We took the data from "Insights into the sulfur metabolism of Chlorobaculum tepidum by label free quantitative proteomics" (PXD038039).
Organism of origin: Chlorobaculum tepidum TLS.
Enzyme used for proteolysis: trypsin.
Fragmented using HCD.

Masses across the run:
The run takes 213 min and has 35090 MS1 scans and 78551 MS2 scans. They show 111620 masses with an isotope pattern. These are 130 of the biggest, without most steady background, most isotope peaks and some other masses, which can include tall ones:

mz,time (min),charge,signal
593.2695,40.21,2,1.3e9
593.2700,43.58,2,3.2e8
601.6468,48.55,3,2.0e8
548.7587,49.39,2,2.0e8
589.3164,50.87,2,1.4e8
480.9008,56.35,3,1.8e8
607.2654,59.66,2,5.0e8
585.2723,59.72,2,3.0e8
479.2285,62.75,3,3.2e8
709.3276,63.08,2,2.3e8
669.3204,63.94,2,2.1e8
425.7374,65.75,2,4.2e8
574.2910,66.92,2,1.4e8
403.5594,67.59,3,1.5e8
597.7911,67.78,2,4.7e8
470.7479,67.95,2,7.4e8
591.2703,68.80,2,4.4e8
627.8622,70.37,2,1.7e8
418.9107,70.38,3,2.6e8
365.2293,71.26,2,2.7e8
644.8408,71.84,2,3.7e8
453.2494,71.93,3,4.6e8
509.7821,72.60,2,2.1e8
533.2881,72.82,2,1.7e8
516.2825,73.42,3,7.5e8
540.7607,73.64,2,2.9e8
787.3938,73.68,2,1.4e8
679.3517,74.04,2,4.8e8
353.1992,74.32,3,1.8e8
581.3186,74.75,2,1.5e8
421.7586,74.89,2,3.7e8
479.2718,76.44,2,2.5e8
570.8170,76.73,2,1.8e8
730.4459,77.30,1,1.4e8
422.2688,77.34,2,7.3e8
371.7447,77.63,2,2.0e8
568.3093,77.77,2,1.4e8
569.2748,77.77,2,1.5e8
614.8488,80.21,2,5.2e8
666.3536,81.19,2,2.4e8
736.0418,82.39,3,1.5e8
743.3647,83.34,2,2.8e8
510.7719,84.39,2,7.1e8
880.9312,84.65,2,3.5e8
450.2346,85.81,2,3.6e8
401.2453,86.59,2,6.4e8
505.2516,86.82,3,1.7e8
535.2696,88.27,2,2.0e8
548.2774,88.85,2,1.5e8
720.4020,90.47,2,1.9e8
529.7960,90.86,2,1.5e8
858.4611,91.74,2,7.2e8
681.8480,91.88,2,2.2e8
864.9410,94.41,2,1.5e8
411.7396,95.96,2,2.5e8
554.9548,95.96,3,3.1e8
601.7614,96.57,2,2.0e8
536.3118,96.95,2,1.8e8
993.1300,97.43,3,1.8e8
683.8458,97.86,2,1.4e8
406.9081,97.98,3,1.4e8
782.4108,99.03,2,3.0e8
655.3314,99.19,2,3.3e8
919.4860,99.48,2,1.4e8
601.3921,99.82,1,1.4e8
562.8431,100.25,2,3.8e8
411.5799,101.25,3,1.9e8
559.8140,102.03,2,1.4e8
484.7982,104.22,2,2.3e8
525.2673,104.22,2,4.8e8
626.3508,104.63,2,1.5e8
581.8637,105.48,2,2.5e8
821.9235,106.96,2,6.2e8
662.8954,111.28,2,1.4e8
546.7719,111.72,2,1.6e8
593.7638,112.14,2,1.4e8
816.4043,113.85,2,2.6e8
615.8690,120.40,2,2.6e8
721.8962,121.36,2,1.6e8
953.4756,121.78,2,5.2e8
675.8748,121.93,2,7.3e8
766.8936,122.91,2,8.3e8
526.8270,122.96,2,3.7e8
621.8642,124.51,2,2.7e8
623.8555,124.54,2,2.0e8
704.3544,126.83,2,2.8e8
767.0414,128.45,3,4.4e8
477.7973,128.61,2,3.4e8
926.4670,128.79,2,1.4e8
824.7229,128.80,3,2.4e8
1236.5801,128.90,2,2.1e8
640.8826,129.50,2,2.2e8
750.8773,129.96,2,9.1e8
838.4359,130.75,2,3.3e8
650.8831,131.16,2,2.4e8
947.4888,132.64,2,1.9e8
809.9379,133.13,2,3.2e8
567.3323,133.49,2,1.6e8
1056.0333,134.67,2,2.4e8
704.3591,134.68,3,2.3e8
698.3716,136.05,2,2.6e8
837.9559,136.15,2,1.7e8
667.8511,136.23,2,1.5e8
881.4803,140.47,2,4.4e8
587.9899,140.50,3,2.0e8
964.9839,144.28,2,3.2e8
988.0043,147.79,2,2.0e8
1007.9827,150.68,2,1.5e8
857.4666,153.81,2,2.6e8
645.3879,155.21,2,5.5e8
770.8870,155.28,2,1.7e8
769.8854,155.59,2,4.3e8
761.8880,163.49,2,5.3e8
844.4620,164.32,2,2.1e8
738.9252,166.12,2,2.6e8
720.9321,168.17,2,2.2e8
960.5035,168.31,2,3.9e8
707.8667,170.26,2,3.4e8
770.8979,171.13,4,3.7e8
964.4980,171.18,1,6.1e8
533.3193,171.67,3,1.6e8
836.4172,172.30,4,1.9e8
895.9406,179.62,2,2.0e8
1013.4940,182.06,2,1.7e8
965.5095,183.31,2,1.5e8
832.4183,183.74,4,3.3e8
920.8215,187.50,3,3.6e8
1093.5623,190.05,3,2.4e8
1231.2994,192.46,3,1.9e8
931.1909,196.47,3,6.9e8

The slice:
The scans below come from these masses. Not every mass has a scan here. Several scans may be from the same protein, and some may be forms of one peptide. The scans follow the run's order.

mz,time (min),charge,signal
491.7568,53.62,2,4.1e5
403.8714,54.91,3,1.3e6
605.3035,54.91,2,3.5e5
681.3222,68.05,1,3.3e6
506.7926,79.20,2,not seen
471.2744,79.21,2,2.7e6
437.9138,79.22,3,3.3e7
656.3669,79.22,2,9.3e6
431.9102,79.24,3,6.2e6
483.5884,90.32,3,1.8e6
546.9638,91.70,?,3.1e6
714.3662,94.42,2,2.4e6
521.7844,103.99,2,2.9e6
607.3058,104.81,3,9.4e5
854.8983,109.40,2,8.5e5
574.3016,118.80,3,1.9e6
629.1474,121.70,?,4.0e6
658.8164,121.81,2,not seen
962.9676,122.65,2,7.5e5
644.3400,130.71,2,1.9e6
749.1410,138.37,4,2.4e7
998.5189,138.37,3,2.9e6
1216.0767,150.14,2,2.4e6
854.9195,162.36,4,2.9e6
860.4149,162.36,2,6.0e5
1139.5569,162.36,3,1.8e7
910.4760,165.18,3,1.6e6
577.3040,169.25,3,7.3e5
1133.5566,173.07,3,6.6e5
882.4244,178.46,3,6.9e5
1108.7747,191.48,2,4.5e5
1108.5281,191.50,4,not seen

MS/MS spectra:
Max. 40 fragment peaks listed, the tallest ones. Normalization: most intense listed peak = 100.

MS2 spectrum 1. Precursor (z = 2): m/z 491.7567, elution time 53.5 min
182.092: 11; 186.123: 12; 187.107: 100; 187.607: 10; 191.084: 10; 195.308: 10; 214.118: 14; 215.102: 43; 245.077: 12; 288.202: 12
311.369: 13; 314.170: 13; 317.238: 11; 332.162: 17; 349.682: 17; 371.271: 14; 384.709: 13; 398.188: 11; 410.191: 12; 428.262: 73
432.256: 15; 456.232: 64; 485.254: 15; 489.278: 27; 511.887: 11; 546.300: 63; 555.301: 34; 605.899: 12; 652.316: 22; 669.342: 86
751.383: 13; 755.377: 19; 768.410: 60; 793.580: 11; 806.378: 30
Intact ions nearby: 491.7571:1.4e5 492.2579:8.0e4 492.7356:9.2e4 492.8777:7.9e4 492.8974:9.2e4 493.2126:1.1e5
Peaks accounted for:
186.123: internal VN-CO
187.107: a2
214.118: internal VN
215.102: b2
314.170: b3
384.709: y7^2
456.232: y4
555.301: y5
652.316: y6-NH3
669.342: y6
751.383: y7-NH3
768.410: y7
Likeliest peptide: DVVNVSGHR, probability 99%
Protein: Acetyl-coenzyme A synthetase (acsA, Q8KBY0)

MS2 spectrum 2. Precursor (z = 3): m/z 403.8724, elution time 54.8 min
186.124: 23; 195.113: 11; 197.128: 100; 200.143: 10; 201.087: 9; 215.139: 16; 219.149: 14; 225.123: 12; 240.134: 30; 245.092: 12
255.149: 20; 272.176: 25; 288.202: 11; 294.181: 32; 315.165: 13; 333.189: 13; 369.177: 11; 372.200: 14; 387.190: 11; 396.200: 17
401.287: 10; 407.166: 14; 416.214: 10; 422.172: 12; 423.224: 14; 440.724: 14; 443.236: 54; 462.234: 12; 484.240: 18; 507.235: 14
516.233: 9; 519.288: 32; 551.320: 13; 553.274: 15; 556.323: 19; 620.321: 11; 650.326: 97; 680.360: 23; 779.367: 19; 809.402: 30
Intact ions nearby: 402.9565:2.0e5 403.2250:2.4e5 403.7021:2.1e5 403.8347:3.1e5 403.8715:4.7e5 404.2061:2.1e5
Peaks accounted for:
215.139: a2
225.123: b2-H2O
294.181: y2
369.177: internal EEK-H2O
387.190: internal EEK
396.200: y6-H2O^2
423.224: y3
440.724: y7^2
484.240: y8^2
516.233: internal EEKE
551.320: y4
680.360: y5
809.402: y6
Likeliest peptide: ELSAEEKEFK, probability 99%
Protein: Type III restriction system endonuclease, putative (CT1161, Q8KD93)
Apparently also in the isolation window: VFGKEPGYASR (3+), giving y3 333.189, y5 553.274, y6 650.326, y7 779.367

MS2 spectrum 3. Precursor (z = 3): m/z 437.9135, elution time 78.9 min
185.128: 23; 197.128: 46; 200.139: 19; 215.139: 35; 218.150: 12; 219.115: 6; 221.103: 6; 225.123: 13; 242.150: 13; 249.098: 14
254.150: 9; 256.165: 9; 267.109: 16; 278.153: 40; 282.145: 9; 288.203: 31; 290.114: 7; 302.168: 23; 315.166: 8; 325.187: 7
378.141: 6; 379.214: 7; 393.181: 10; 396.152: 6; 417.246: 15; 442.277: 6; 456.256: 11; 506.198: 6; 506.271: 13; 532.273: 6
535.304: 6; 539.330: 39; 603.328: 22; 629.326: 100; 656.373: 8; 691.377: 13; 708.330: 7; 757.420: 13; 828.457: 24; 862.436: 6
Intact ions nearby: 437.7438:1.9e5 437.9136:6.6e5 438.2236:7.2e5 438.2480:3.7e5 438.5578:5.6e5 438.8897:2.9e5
Peaks accounted for:
215.139: a2
225.123: b2-H2O
242.150: internal IGA
256.165: internal AIA
282.145: b3-H2O
288.203: y2
315.166: y5^2
379.214: y6^2
417.246: y3
532.273: y4
535.304: y10^2
629.326: y5
757.420: y6
828.457: y7
Likeliest peptide: EIGAIAKPDEIR, probability 99%
Protein: Acetyl-coenzyme A synthetase (acsA, Q8KBY0)

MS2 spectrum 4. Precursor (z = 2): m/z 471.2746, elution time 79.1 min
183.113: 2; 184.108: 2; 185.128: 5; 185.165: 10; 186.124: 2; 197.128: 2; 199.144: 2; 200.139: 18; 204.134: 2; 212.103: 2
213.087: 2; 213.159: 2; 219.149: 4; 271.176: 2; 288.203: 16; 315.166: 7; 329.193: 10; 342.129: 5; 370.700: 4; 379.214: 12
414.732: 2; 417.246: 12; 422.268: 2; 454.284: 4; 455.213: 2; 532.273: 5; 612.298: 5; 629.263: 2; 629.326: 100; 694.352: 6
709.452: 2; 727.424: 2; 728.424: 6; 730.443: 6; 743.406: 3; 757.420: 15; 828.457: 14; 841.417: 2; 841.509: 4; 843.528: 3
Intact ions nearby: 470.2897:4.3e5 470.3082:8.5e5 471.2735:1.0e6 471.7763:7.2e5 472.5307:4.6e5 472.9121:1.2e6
Against scan 3, the neutral mass is about 370.18 Da lighter. The two peak together, so the shorter may have broken off the longer in the ion source. The peaks in common include scan 3's y2, y3, y4, y5, y5^2, y6, y6^2 and y7.
Peaks accounted for:
185.128: b2
197.128: b4-NH3^2
200.139: internal AK
213.087: internal PD
271.176: y2-NH3
288.203: y2
315.166: y5^2
342.129: internal PDE
370.700: y6-NH3^2
379.214: y6^2
414.732: y7^2
417.246: y3
455.213: internal PDEI
532.273: y4
612.298: y5-NH3
629.326: y5
757.420: y6
828.457: y7
Likeliest peptide: IAKPDEIR, probability 99%
Protein: Acetyl-coenzyme A synthetase (acsA, Q8KBY0)

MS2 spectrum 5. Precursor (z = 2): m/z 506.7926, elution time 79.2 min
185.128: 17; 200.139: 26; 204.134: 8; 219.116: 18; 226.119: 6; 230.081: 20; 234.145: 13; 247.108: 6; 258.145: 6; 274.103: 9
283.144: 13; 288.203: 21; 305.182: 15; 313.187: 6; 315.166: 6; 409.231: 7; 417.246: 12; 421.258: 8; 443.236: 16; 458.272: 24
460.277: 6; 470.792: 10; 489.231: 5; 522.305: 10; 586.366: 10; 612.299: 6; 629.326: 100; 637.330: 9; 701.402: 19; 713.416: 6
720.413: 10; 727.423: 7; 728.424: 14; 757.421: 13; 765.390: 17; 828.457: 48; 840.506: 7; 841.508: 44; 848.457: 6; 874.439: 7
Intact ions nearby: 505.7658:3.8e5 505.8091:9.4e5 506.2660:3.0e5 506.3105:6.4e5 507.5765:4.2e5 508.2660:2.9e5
Compared with scan 4, the neutral mass is about 71.04 Da heavier. Shared peaks include scan 4's y2, y3, y5, y5^2, y6 and y7.
Peaks accounted for:
185.128: b2
288.203: y2
315.166: y5^2
417.246: y3
612.299: y5-NH3
629.326: y5
757.421: y6
828.457: y7
Likeliest peptide: AIAKPDEIR, probability 99%
Protein: Acetyl-coenzyme A synthetase (acsA, Q8KBY0)

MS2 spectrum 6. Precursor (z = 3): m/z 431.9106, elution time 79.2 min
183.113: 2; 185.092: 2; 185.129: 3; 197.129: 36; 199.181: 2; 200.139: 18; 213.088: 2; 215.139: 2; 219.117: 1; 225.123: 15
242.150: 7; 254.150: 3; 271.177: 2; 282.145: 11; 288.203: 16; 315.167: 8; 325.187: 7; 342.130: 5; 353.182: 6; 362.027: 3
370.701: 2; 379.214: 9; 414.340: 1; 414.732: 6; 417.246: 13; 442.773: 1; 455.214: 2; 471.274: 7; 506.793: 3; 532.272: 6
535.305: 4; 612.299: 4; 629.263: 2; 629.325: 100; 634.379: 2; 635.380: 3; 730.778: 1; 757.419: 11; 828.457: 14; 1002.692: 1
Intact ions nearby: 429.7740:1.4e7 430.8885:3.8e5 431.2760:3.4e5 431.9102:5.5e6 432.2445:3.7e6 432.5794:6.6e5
Compared with scan 3, this peptide measures about 18.01 Da lighter. Shared peaks include that scan's y3, y4, y5, y5^2, y6, y6^2, y7 and y10^2.
Peaks accounted for:
185.092: internal PD-CO
185.129: internal AI
197.129: a2
200.139: internal AK
213.088: internal PD
225.123: b2
242.150: internal IGA
254.150: a3
271.177: y2-NH3
282.145: b3
288.203: y2
315.167: y5^2
325.187: a4
342.130: internal PDE
353.182: b4
370.701: y6-NH3^2
379.214: y6^2
414.732: y7^2
417.246: y3
455.214: internal PDEI
471.274: y8^2
506.793: y9^2
532.272: y4
535.305: y10^2
612.299: y5-NH3
629.325: y5
757.419: y6
828.457: y7
Likeliest peptide: (pyro)-EIGAIAKPDEIR, probability 75%
Protein: Acetyl-coenzyme A synthetase (acsA, Q8KBY0), if the peptide is right

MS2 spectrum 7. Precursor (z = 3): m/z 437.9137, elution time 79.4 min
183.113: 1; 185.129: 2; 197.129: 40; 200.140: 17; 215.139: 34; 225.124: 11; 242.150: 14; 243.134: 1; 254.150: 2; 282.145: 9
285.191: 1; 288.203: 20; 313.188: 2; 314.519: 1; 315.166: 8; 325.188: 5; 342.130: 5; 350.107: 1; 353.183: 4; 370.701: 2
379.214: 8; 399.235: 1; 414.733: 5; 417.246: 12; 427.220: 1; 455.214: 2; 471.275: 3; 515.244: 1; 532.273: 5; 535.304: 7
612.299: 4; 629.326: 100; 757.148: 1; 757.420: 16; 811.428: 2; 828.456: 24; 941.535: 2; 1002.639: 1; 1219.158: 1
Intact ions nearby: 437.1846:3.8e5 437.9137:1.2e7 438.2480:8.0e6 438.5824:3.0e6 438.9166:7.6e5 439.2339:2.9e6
The same precursor as scan 3. Recurring here: that scan's y3, y4, y5, y5^2, y6, y6^2, y7 and y10^2.
Peaks accounted for:
185.129: internal AI
200.140: internal AK
215.139: a2
225.124: b2-H2O
242.150: internal IGA
243.134: b2
282.145: b3-H2O
288.203: y2
313.188: internal GAIA
315.166: y5^2
342.130: internal PDE
353.183: b4-H2O
370.701: y6-NH3^2
379.214: y6^2
399.235: y3-H2O
414.733: y7^2
417.246: y3
455.214: internal PDEI
471.275: y8^2
515.244: y4-NH3
532.273: y4
535.304: y10^2
612.299: y5-NH3
629.326: y5
757.420: y6
811.428: y7-NH3
828.456: y7
941.535: y8
Likeliest peptide: EIGAIAKPDEIR, probability 99%
Protein: Acetyl-coenzyme A synthetase (acsA, Q8KBY0)

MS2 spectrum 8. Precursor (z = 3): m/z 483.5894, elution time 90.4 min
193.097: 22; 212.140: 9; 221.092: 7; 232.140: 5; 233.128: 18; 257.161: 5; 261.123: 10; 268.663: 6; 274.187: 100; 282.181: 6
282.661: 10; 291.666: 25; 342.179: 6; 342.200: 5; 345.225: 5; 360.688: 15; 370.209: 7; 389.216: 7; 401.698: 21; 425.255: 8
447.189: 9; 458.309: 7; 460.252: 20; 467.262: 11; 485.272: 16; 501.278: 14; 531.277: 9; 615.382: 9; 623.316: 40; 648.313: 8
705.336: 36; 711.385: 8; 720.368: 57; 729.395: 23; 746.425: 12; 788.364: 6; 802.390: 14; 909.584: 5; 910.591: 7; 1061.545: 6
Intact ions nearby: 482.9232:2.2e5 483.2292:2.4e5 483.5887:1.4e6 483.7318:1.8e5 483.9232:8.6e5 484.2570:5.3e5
Peaks accounted for:
233.128: internal PY-CO
257.161: y2-NH3
261.123: internal PY
274.187: y2
282.661: b6-H2O^2
291.666: b6^2
342.179: internal PPF
360.688: y6^2
370.209: b4-H2O
389.216: y3
447.189: internal PYAD
460.252: y4
467.262: b5-H2O
485.272: b5
531.277: y9^2
623.316: y5
711.385: b7-H2O
720.368: y6
729.395: b7
1061.545: y9
Likeliest peptide: TGTKPPFPYADVR, probability 99%
Protein: Type III restriction system endonuclease, putative (CT1161, Q8KD93)

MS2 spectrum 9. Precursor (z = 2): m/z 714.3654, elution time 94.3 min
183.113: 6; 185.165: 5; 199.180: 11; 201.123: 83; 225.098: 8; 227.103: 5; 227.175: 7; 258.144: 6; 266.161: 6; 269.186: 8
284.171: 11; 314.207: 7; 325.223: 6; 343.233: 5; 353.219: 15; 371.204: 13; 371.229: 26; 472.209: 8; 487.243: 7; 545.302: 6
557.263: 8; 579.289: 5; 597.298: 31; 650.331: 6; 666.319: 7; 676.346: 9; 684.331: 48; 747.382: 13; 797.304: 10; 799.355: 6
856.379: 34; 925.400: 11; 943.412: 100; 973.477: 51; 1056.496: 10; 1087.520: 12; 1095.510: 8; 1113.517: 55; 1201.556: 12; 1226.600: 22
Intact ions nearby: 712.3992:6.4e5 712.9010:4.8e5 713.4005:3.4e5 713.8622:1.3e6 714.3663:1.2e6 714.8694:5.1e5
Peaks accounted for:
199.180: a2
227.175: b2
487.243: y9^2
545.302: y5
676.346: y6
747.382: y7
973.477: y9
1087.520: y10
1201.556: y11
Likeliest peptide: ILNNPEAMAAVER, probability 90%
Protein: Type III restriction system endonuclease, putative (CT1161, Q8KD93)

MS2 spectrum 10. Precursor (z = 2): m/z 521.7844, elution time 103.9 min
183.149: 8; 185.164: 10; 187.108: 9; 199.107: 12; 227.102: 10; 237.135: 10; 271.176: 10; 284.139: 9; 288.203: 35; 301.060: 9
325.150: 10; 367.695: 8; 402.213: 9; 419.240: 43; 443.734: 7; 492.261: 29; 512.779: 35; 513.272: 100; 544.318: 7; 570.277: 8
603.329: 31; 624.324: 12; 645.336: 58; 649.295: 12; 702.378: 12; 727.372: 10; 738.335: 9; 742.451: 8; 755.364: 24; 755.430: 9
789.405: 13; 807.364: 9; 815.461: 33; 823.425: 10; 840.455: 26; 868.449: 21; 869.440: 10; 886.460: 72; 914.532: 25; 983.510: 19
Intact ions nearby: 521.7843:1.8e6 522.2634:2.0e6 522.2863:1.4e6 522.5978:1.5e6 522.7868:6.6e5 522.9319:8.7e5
Peaks accounted for:
237.135: b2-NH3
271.176: y2-NH3
284.139: internal PW
288.203: y2
402.213: y3-NH3
419.240: y3
443.734: y7^2
512.779: prec-H2O^2
513.272: prec-NH3^2
603.329: y5
624.324: b5
727.372: a6
738.335: b6-NH3
755.364: b6
789.405: y6
840.455: a7
868.449: b7
869.440: y7-NH3
886.460: y7
Likeliest peptide: RPWPSMLR, probability 99%
Protein: Acetyl-coenzyme A synthetase (acsA, Q8KBY0)
Apparently also in the isolation window: KVLADLDLR (2+), giving y6 702.378, b7 755.430, y7 815.461, y8 914.532

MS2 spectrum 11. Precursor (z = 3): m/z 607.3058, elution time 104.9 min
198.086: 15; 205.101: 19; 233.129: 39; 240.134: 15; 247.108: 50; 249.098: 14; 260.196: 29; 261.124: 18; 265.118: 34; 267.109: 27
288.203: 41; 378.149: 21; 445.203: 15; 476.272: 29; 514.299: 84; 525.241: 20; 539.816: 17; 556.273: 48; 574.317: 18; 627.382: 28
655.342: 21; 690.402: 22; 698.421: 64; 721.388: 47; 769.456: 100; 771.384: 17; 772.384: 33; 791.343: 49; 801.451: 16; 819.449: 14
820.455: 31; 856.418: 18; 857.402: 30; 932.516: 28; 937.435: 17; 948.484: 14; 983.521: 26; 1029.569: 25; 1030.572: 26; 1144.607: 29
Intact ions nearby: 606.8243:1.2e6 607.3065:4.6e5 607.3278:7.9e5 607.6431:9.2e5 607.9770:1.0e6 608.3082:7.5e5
Peaks accounted for:
249.098: b2-H2O
267.109: b2
288.203: y2
514.299: y4
525.241: internal PGQQN
627.382: y5
698.421: y6
769.456: y7
791.343: b7
932.516: y8
1029.569: y9
1030.572: y9 iso1
Likeliest peptide: EHPGQQNPYAALPELR, probability 99%
Protein: Type III restriction system endonuclease, putative (CT1161, Q8KD93)

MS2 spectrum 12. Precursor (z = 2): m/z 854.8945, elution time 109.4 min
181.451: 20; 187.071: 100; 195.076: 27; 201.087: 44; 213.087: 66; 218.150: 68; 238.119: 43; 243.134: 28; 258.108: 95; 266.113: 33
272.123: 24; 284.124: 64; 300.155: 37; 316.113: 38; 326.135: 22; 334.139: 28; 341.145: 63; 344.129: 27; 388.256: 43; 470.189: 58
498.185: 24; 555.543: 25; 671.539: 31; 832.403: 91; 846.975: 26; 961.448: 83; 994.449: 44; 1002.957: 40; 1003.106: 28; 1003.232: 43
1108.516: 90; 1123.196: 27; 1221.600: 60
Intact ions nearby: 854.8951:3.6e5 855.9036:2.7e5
Peaks accounted for:
187.071: internal GE
201.087: internal EA
213.087: b2-H2O
218.150: y2
243.134: internal EL
258.108: internal AGE
284.124: b3-H2O
300.155: internal GEL
316.113: internal EGE
334.139: internal FEG
341.145: b4-H2O
388.256: y4
470.189: b5-H2O
832.403: y8
961.448: y9
1108.516: y10
1221.600: y11
Likeliest peptide: ETAGELFEGEEEAVAK, probability 90%
Protein: Type III restriction system endonuclease, putative (CT1161, Q8KD93)

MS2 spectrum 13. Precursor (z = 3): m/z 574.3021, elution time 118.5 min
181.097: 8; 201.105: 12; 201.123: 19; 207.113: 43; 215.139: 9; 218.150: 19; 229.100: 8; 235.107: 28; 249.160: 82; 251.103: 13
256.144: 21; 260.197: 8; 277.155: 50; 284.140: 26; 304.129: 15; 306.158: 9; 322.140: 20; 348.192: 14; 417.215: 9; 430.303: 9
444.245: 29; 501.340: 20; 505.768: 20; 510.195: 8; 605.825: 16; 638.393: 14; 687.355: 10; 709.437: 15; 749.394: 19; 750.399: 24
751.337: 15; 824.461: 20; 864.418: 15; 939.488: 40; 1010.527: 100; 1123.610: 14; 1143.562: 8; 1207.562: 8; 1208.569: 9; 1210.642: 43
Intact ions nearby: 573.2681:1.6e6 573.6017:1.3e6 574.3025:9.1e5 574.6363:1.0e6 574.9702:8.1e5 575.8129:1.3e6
Peaks accounted for:
201.123: internal SI
207.113: internal YA-CO
235.107: internal YA
249.160: a2
251.103: internal YS
260.197: y2
277.155: b2
304.129: internal AYS-H2O
322.140: internal AYS
348.192: b3
430.303: y4
501.340: y5
505.768: y10^2
605.825: y12^2
638.393: y6
687.355: y13^2
709.437: y7
824.461: y8
939.488: y9
1010.527: y10
1123.610: y11
1210.642: y12
Likeliest peptide: IYAYSIADDAHAGLLK, probability 99%
Protein: Type III restriction system endonuclease, putative (CT1161, Q8KD93)

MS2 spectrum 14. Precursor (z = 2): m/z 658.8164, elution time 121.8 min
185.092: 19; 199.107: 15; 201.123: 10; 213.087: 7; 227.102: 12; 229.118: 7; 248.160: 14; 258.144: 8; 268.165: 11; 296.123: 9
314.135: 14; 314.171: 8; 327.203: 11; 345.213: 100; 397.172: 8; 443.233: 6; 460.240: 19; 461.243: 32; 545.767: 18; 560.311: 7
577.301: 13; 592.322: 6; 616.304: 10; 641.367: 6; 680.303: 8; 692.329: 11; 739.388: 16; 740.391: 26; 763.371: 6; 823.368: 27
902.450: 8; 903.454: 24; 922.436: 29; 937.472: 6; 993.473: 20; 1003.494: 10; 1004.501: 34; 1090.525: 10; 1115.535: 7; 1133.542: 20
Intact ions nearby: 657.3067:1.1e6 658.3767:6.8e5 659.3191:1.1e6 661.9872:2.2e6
Peaks accounted for:
185.092: b2
296.123: b3-H2O
314.135: b3
397.172: b4-H2O
592.322: y5
739.388: y6
902.450: y7
1003.494: y8
Likeliest peptide: SPETYFQAAFR, probability 99%
Protein: Type III restriction system endonuclease, putative (CT1161, Q8KD93)

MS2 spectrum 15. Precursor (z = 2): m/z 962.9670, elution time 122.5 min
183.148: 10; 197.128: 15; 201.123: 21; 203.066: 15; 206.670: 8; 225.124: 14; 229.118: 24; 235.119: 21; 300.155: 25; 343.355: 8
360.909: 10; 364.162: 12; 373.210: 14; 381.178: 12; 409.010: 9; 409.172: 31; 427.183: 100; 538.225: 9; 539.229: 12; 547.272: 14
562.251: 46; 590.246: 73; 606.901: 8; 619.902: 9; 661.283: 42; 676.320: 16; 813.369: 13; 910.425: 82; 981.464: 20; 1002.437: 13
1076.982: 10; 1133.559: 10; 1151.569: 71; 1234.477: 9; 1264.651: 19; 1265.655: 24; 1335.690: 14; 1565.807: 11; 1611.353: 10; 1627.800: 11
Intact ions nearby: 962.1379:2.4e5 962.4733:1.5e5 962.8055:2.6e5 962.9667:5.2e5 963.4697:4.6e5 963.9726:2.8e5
Peaks accounted for:
197.128: a2
201.123: internal LS
203.066: internal SD
225.124: b2
235.119: internal PH
364.162: internal PHE
373.210: y3
409.172: b4-H2O
427.183: b4
538.225: internal PHESS
547.272: y5
562.251: a5
590.246: b5
661.283: b6
676.320: y6
813.369: y7
910.425: y8
981.464: y9
1133.559: y11-H2O
1151.569: y11
1264.651: y12
1265.655: y12 iso1
1335.690: y13
Likeliest peptide: (pyro)-QLSDYAIGLAPHESSPEK, probability 99%
Protein: Type III restriction system endonuclease, putative (CT1161, Q8KD93)

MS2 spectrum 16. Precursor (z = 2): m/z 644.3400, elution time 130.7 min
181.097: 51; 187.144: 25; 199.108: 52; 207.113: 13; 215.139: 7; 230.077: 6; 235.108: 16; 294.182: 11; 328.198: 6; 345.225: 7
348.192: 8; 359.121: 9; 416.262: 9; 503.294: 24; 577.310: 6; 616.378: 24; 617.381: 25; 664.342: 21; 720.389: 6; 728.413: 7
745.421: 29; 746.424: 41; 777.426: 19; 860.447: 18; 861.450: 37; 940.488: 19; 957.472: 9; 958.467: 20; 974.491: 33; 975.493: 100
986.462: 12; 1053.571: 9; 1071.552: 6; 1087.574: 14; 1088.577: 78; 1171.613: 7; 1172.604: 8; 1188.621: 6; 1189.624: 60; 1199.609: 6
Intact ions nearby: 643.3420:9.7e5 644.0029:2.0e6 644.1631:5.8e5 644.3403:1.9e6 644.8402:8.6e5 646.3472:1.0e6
Peaks accounted for:
207.113: a2
235.108: b2
348.192: b3
577.310: y5
664.342: y6
777.426: y7
940.488: y8
1053.571: y9
1199.609: y10-NH3
Likeliest peptide: AYLYLSGTPFR, probability 90%
Protein: Type III restriction system endonuclease, putative (CT1161, Q8KD93)

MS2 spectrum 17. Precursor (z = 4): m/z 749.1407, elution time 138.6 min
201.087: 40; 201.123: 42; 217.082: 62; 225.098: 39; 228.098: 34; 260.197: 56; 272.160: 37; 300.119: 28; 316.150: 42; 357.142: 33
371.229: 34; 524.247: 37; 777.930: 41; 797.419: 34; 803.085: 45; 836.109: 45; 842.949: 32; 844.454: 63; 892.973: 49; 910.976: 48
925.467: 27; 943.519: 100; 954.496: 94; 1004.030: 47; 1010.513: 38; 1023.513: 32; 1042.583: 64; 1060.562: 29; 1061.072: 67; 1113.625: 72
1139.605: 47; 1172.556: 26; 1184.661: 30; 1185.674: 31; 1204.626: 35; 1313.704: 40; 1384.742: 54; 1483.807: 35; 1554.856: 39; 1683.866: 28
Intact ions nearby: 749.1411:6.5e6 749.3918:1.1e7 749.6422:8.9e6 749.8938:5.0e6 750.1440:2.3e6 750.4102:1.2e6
Peaks accounted for:
201.087: internal EA
217.082: internal SE
225.098: internal SH
260.197: y2
272.160: b3
316.150: internal SEV
371.229: y3-H2O
777.930: y15^2
803.085: y23^3
836.109: y24^3
844.454: y7
910.976: y17^2
943.519: y8
954.496: y18^2
1004.030: y19^2
1042.583: y9
1060.562: y20^2
1061.072: y20^2 iso1
1113.625: y10
1139.605: y22^2
1184.661: y11
1185.674: y11 iso1
1313.704: y12
1384.742: y13
1483.807: y14
1554.856: y15
Likeliest peptide: LGTSEVESALVSHEAVAEAAVVSRPDEIK, probability 99%
Protein: Acetyl-coenzyme A synthetase (acsA, Q8KBY0)

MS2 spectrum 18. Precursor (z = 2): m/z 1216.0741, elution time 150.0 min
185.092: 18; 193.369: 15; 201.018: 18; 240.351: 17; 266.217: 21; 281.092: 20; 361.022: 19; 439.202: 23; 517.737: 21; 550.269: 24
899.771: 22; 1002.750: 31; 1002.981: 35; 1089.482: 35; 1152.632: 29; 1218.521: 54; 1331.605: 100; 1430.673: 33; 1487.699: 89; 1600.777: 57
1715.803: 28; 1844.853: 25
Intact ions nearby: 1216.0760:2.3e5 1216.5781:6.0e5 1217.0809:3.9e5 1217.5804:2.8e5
Peaks accounted for:
1089.482: y9
1218.521: y10
1331.605: y11
1430.673: y12
1487.699: y13
1600.777: y14
1715.803: y15
1844.853: y16
Likeliest peptide: GDVTTLEDLGVIENLREQEDEG, probability 90%
Protein: Acetyl-coenzyme A synthetase (acsA, Q8KBY0)

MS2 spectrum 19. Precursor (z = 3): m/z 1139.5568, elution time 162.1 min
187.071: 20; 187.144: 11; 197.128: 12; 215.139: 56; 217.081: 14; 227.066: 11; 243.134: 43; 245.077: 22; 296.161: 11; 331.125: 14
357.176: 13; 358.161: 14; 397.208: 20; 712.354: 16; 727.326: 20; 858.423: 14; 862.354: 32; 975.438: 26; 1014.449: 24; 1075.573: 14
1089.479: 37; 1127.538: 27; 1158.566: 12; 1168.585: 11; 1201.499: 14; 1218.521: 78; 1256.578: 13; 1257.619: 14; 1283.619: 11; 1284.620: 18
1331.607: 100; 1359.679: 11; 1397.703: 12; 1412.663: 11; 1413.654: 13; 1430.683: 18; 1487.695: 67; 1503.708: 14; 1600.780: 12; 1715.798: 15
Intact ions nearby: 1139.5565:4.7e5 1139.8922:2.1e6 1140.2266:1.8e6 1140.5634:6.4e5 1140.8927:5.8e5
Against scan 18, this peptide measures about 985.51 Da heavier. The peaks in common include that scan's y9, y10, y11, y12, y13, y14 and y15.
Peaks accounted for:
187.071: y2-H2O
215.139: a2
217.081: internal ED-CO
227.066: internal ED-H2O
243.134: b2
245.077: internal ED
296.161: b3-H2O
331.125: internal SNE
357.176: internal NEI
358.161: internal LED
397.208: b4-H2O
727.326: b7-H2O
858.423: b8
862.354: y7
975.438: y8
1089.479: y9
1158.566: b11
1201.499: y10-NH3
1218.521: y10
1331.607: y11
1412.663: y12-H2O
1413.654: y12-NH3
1430.683: y12
1487.695: y13
1600.780: y14
1715.798: y15
Likeliest peptide: ELATSNEIKGDVTTLEDLGVIENLREQEDEG, probability 90%
Protein: Acetyl-coenzyme A synthetase (acsA, Q8KBY0)

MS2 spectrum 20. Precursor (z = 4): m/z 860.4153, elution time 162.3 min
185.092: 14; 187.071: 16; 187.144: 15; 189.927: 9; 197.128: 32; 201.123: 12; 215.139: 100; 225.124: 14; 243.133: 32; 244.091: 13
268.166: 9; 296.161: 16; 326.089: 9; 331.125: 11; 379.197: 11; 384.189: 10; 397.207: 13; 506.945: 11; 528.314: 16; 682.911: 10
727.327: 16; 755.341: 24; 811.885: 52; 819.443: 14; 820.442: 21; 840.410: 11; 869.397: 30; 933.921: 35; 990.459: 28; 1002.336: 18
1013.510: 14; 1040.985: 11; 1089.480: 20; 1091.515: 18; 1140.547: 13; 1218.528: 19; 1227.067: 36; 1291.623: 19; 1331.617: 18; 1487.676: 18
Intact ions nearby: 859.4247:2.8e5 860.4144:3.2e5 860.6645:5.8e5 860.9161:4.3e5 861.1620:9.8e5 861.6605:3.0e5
Peaks accounted for: -
Likeliest peptide: not identified

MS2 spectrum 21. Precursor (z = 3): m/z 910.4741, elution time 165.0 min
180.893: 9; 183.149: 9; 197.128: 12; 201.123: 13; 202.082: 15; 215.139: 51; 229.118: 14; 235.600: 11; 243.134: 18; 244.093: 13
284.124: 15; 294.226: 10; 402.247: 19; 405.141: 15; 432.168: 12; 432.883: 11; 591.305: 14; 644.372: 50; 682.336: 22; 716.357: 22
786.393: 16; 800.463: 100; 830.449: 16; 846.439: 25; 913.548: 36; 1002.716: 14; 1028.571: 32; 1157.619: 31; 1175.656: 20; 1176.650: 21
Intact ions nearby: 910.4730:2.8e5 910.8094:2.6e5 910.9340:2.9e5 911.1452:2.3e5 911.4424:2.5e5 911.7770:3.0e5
Relative to scan 19, this peptide measures about 687.25 Da lighter. The peaks in common include that scan's b2. Shifted by that mass: that scan's y11 to 644.372 (y5 here), y13 to 800.463 (y7 here), y14 to 913.548 (y8 here), y15 to 1028.571 (y9 here).
Peaks accounted for:
201.123: internal VT
202.082: internal SN
215.139: a2
229.118: internal DL
243.134: b2
244.093: internal NE
402.247: y3
644.372: y5
800.463: y7
913.548: y8
1028.571: y9
1157.619: y10
Likeliest peptide: ELATSNEIKGDVTTLEDLGVIENLR, probability 90%
Protein: Acetyl-coenzyme A synthetase (acsA, Q8KBY0)

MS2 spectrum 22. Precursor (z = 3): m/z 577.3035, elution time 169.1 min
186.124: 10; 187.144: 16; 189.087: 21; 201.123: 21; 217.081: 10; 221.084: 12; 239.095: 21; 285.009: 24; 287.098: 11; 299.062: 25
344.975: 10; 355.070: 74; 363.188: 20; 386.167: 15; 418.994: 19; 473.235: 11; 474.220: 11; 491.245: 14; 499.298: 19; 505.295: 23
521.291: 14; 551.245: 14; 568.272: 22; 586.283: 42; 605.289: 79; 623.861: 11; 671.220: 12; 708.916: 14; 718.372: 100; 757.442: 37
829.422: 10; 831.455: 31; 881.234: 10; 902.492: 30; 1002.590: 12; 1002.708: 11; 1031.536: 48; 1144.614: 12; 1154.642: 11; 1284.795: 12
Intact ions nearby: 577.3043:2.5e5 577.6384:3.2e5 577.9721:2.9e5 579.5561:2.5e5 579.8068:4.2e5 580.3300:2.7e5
Peaks accounted for:
189.087: internal SE-CO
201.123: b2
217.081: internal SE
287.098: internal GDN
363.188: y3
386.167: internal GDNV
473.235: y4-H2O
474.220: y4-NH3
491.245: y4
568.272: b6-H2O
586.283: b6
605.289: y5
718.372: y6
831.455: y7
902.492: y8
1031.536: y9
1144.614: y10
Likeliest peptide: SLGDNVIEAIINQSEK, probability 99%
Protein: Type III restriction system endonuclease, putative (CT1161, Q8KD93)

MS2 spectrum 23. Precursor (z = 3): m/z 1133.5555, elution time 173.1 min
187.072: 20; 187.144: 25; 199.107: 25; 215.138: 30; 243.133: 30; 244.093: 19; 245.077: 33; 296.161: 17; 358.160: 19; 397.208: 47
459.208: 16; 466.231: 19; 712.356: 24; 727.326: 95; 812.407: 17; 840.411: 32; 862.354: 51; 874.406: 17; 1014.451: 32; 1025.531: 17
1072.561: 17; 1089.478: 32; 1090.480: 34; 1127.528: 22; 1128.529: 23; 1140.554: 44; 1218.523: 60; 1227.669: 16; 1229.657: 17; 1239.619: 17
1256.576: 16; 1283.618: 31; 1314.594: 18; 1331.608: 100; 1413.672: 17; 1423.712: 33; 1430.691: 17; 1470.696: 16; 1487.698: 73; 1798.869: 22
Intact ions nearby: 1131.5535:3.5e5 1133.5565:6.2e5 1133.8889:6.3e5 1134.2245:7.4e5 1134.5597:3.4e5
Peaks accounted for:
187.072: y2-H2O
187.144: internal TL-CO
215.138: internal TL
243.133: internal EI
244.093: internal NE
245.077: internal ED
296.161: b3
358.160: internal LED
397.208: b4
459.208: internal TLED
466.231: b5-H2O
712.356: b14-H2O^2
727.326: b7
840.411: b8
862.354: y7
1025.531: b10
1089.478: y9
1090.480: y9 iso1
1140.554: b11
1218.523: y10
1239.619: b12
1331.608: y11
1423.712: b14-H2O
1487.698: y13
1798.869: b17
Likeliest peptide: (pyro)-ELATSNEIKGDVTTLEDLGVIENLREQEDEG, probability 30%
Protein: Acetyl-coenzyme A synthetase (acsA, Q8KBY0), if the peptide is right

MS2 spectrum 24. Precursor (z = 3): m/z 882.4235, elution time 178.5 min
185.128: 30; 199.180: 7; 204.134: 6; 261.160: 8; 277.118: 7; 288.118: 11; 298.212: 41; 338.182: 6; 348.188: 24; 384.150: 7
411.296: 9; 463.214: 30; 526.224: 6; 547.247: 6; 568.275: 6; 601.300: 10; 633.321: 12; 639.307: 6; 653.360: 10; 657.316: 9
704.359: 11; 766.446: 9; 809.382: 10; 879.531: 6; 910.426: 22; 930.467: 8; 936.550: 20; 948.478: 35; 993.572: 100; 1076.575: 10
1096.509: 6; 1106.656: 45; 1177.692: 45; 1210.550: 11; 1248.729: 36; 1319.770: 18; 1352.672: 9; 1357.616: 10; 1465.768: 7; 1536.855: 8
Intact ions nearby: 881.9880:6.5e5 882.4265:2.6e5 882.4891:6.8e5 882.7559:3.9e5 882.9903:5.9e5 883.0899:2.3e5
Peaks accounted for:
185.128: b2
547.247: y4
809.382: y6
910.426: y7
1096.509: y8
1210.550: y9
1357.616: y10
Likeliest peptide: ALASGEFIEEQIFNWTYVDEQR, probability 90%
Protein: Type III restriction system endonuclease, putative (CT1161, Q8KD93)
Apparently also in the isolation window: GGISEAAAIGGLLTTLYR (2+), giving y2 338.182, y5 653.360, b8 657.316, y6 766.446, y7 879.531, y8 936.550, y9 993.572, y10 1106.656, y11 1177.692, y12 1248.729, y13 1319.770

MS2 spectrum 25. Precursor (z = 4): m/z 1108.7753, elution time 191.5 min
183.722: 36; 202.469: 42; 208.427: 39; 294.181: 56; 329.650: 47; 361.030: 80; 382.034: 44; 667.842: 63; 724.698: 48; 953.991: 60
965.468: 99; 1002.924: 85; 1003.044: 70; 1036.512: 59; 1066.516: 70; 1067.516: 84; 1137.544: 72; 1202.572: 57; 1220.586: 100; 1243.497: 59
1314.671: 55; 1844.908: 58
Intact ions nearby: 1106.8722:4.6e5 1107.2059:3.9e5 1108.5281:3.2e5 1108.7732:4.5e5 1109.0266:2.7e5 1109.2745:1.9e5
Peaks accounted for:
294.181: y2
965.468: y9
1066.516: y10
1067.516: y10 iso1
1137.544: y11
1202.572: b10-H2O
1220.586: b10
Likeliest peptide: LLTYQM(ox)PDELLAIASGGEFDEFDLNEFFAATGTGEQAQFK selected as M+2, probability 55%
Protein: Type III restriction system endonuclease, putative (CT1161, Q8KD93), if the peptide is right

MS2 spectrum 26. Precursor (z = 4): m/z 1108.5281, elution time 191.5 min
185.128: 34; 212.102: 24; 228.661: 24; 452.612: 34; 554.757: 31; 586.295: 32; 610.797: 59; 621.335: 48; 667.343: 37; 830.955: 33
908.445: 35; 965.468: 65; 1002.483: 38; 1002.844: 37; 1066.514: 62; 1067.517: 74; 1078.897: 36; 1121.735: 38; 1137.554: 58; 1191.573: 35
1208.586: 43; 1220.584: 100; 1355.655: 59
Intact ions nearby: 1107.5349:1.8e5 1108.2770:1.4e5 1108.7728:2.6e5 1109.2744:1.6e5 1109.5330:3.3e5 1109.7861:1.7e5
Peaks accounted for:
185.128: internal LA
621.335: y5
908.445: y8
965.468: y9
1066.514: y10
1067.517: y10 iso1
1137.554: y11
1208.586: y12
1220.584: b10
1355.655: y13
Likeliest peptide: LLTYQM(ox)PDELLAIASGGEFDEFDLNEFFAATGTGEQAQFK selected as M+1, probability 55%
Protein: Type III restriction system endonuclease, putative (CT1161, Q8KD93), if the peptide is right

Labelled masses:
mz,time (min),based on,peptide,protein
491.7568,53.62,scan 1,DVVNVSGHR,acsA
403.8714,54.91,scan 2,ELSAEEKEFK,"Type III restriction system endonuclease, putative (Q8KD93)"
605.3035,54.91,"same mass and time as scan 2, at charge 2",ELSAEEKEFK,"Type III restriction system endonuclease, putative (Q8KD93)"
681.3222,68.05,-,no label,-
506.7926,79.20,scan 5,AIAKPDEIR,acsA
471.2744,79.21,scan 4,IAKPDEIR,acsA
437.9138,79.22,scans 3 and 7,EIGAIAKPDEIR,acsA
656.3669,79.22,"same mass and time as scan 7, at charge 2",EIGAIAKPDEIR,acsA
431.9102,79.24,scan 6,(pyro)-EIGAIAKPDEIR (uncertain),"acsA, if the peptide is right"
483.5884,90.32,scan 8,TGTKPPFPYADVR,"Type III restriction system endonuclease, putative (Q8KD93)"
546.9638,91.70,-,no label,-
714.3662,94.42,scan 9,ILNNPEAMAAVER,"Type III restriction system endonuclease, putative (Q8KD93)"
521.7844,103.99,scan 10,RPWPSMLR,acsA
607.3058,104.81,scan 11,EHPGQQNPYAALPELR,"Type III restriction system endonuclease, putative (Q8KD93)"
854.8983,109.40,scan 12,ETAGELFEGEEEAVAK,"Type III restriction system endonuclease, putative (Q8KD93)"
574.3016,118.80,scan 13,IYAYSIADDAHAGLLK,"Type III restriction system endonuclease, putative (Q8KD93)"
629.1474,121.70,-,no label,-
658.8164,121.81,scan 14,SPETYFQAAFR,"Type III restriction system endonuclease, putative (Q8KD93)"
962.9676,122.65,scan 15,(pyro)-QLSDYAIGLAPHESSPEK,"Type III restriction system endonuclease, putative (Q8KD93)"
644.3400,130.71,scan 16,AYLYLSGTPFR,"Type III restriction system endonuclease, putative (Q8KD93)"
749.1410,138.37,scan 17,LGTSEVESALVSHEAVAEAAVVSRPDEIK,acsA
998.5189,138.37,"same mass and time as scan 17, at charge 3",LGTSEVESALVSHEAVAEAAVVSRPDEIK,acsA
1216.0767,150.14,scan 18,GDVTTLEDLGVIENLREQEDEG,acsA
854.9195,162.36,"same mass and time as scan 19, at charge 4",ELATSNEIKGDVTTLEDLGVIENLREQEDEG,acsA
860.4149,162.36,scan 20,no label,-
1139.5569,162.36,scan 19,ELATSNEIKGDVTTLEDLGVIENLREQEDEG,acsA
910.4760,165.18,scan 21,ELATSNEIKGDVTTLEDLGVIENLR,acsA
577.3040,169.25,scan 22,SLGDNVIEAIINQSEK,"Type III restriction system endonuclease, putative (Q8KD93)"
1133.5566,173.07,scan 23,(pyro)-ELATSNEIKGDVTTLEDLGVIENLREQEDEG (only a guess),"acsA, if the peptide is right"
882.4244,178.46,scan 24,ALASGEFIEEQIFNWTYVDEQR,"Type III restriction system endonuclease, putative (Q8KD93)"
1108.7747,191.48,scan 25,LLTYQM(ox)PDELLAIASGGEFDEFDLNEFFAATGTGEQAQFK selected as M+2 (uncertain),"Type III restriction system endonuclease, putative (Q8KD93), if the peptide is right"
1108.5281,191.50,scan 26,LLTYQM(ox)PDELLAIASGGEFDEFDLNEFFAATGTGEQAQFK selected as M+1 (uncertain),"Type III restriction system endonuclease, putative (Q8KD93), if the peptide is right"

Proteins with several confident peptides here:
- Scans 1, 3, 4, 5, 7, 10, 17, 18, 19 and 21: 9 peptides of Acetyl-coenzyme A synthetase (acsA, Q8KBY0). These scans cover residues 480-487, 530-567, 598-609 and 629-659 of its 659 residues. Scans 6 and 23 may belong here too.
- Scans 2, 8, 9, 11, 12, 13, 14, 15, 16, 22 and 24: 11 peptides of Type III restriction system endonuclease, putative (CT1161, Q8KD93). These scans cover residues 22-37, 275-290, 325-357, 365-380, 446-458, 554-564, 602-619, 679-691, 697-712 and 732-741 of its 863 residues. Scans 25 and 26 may belong here too.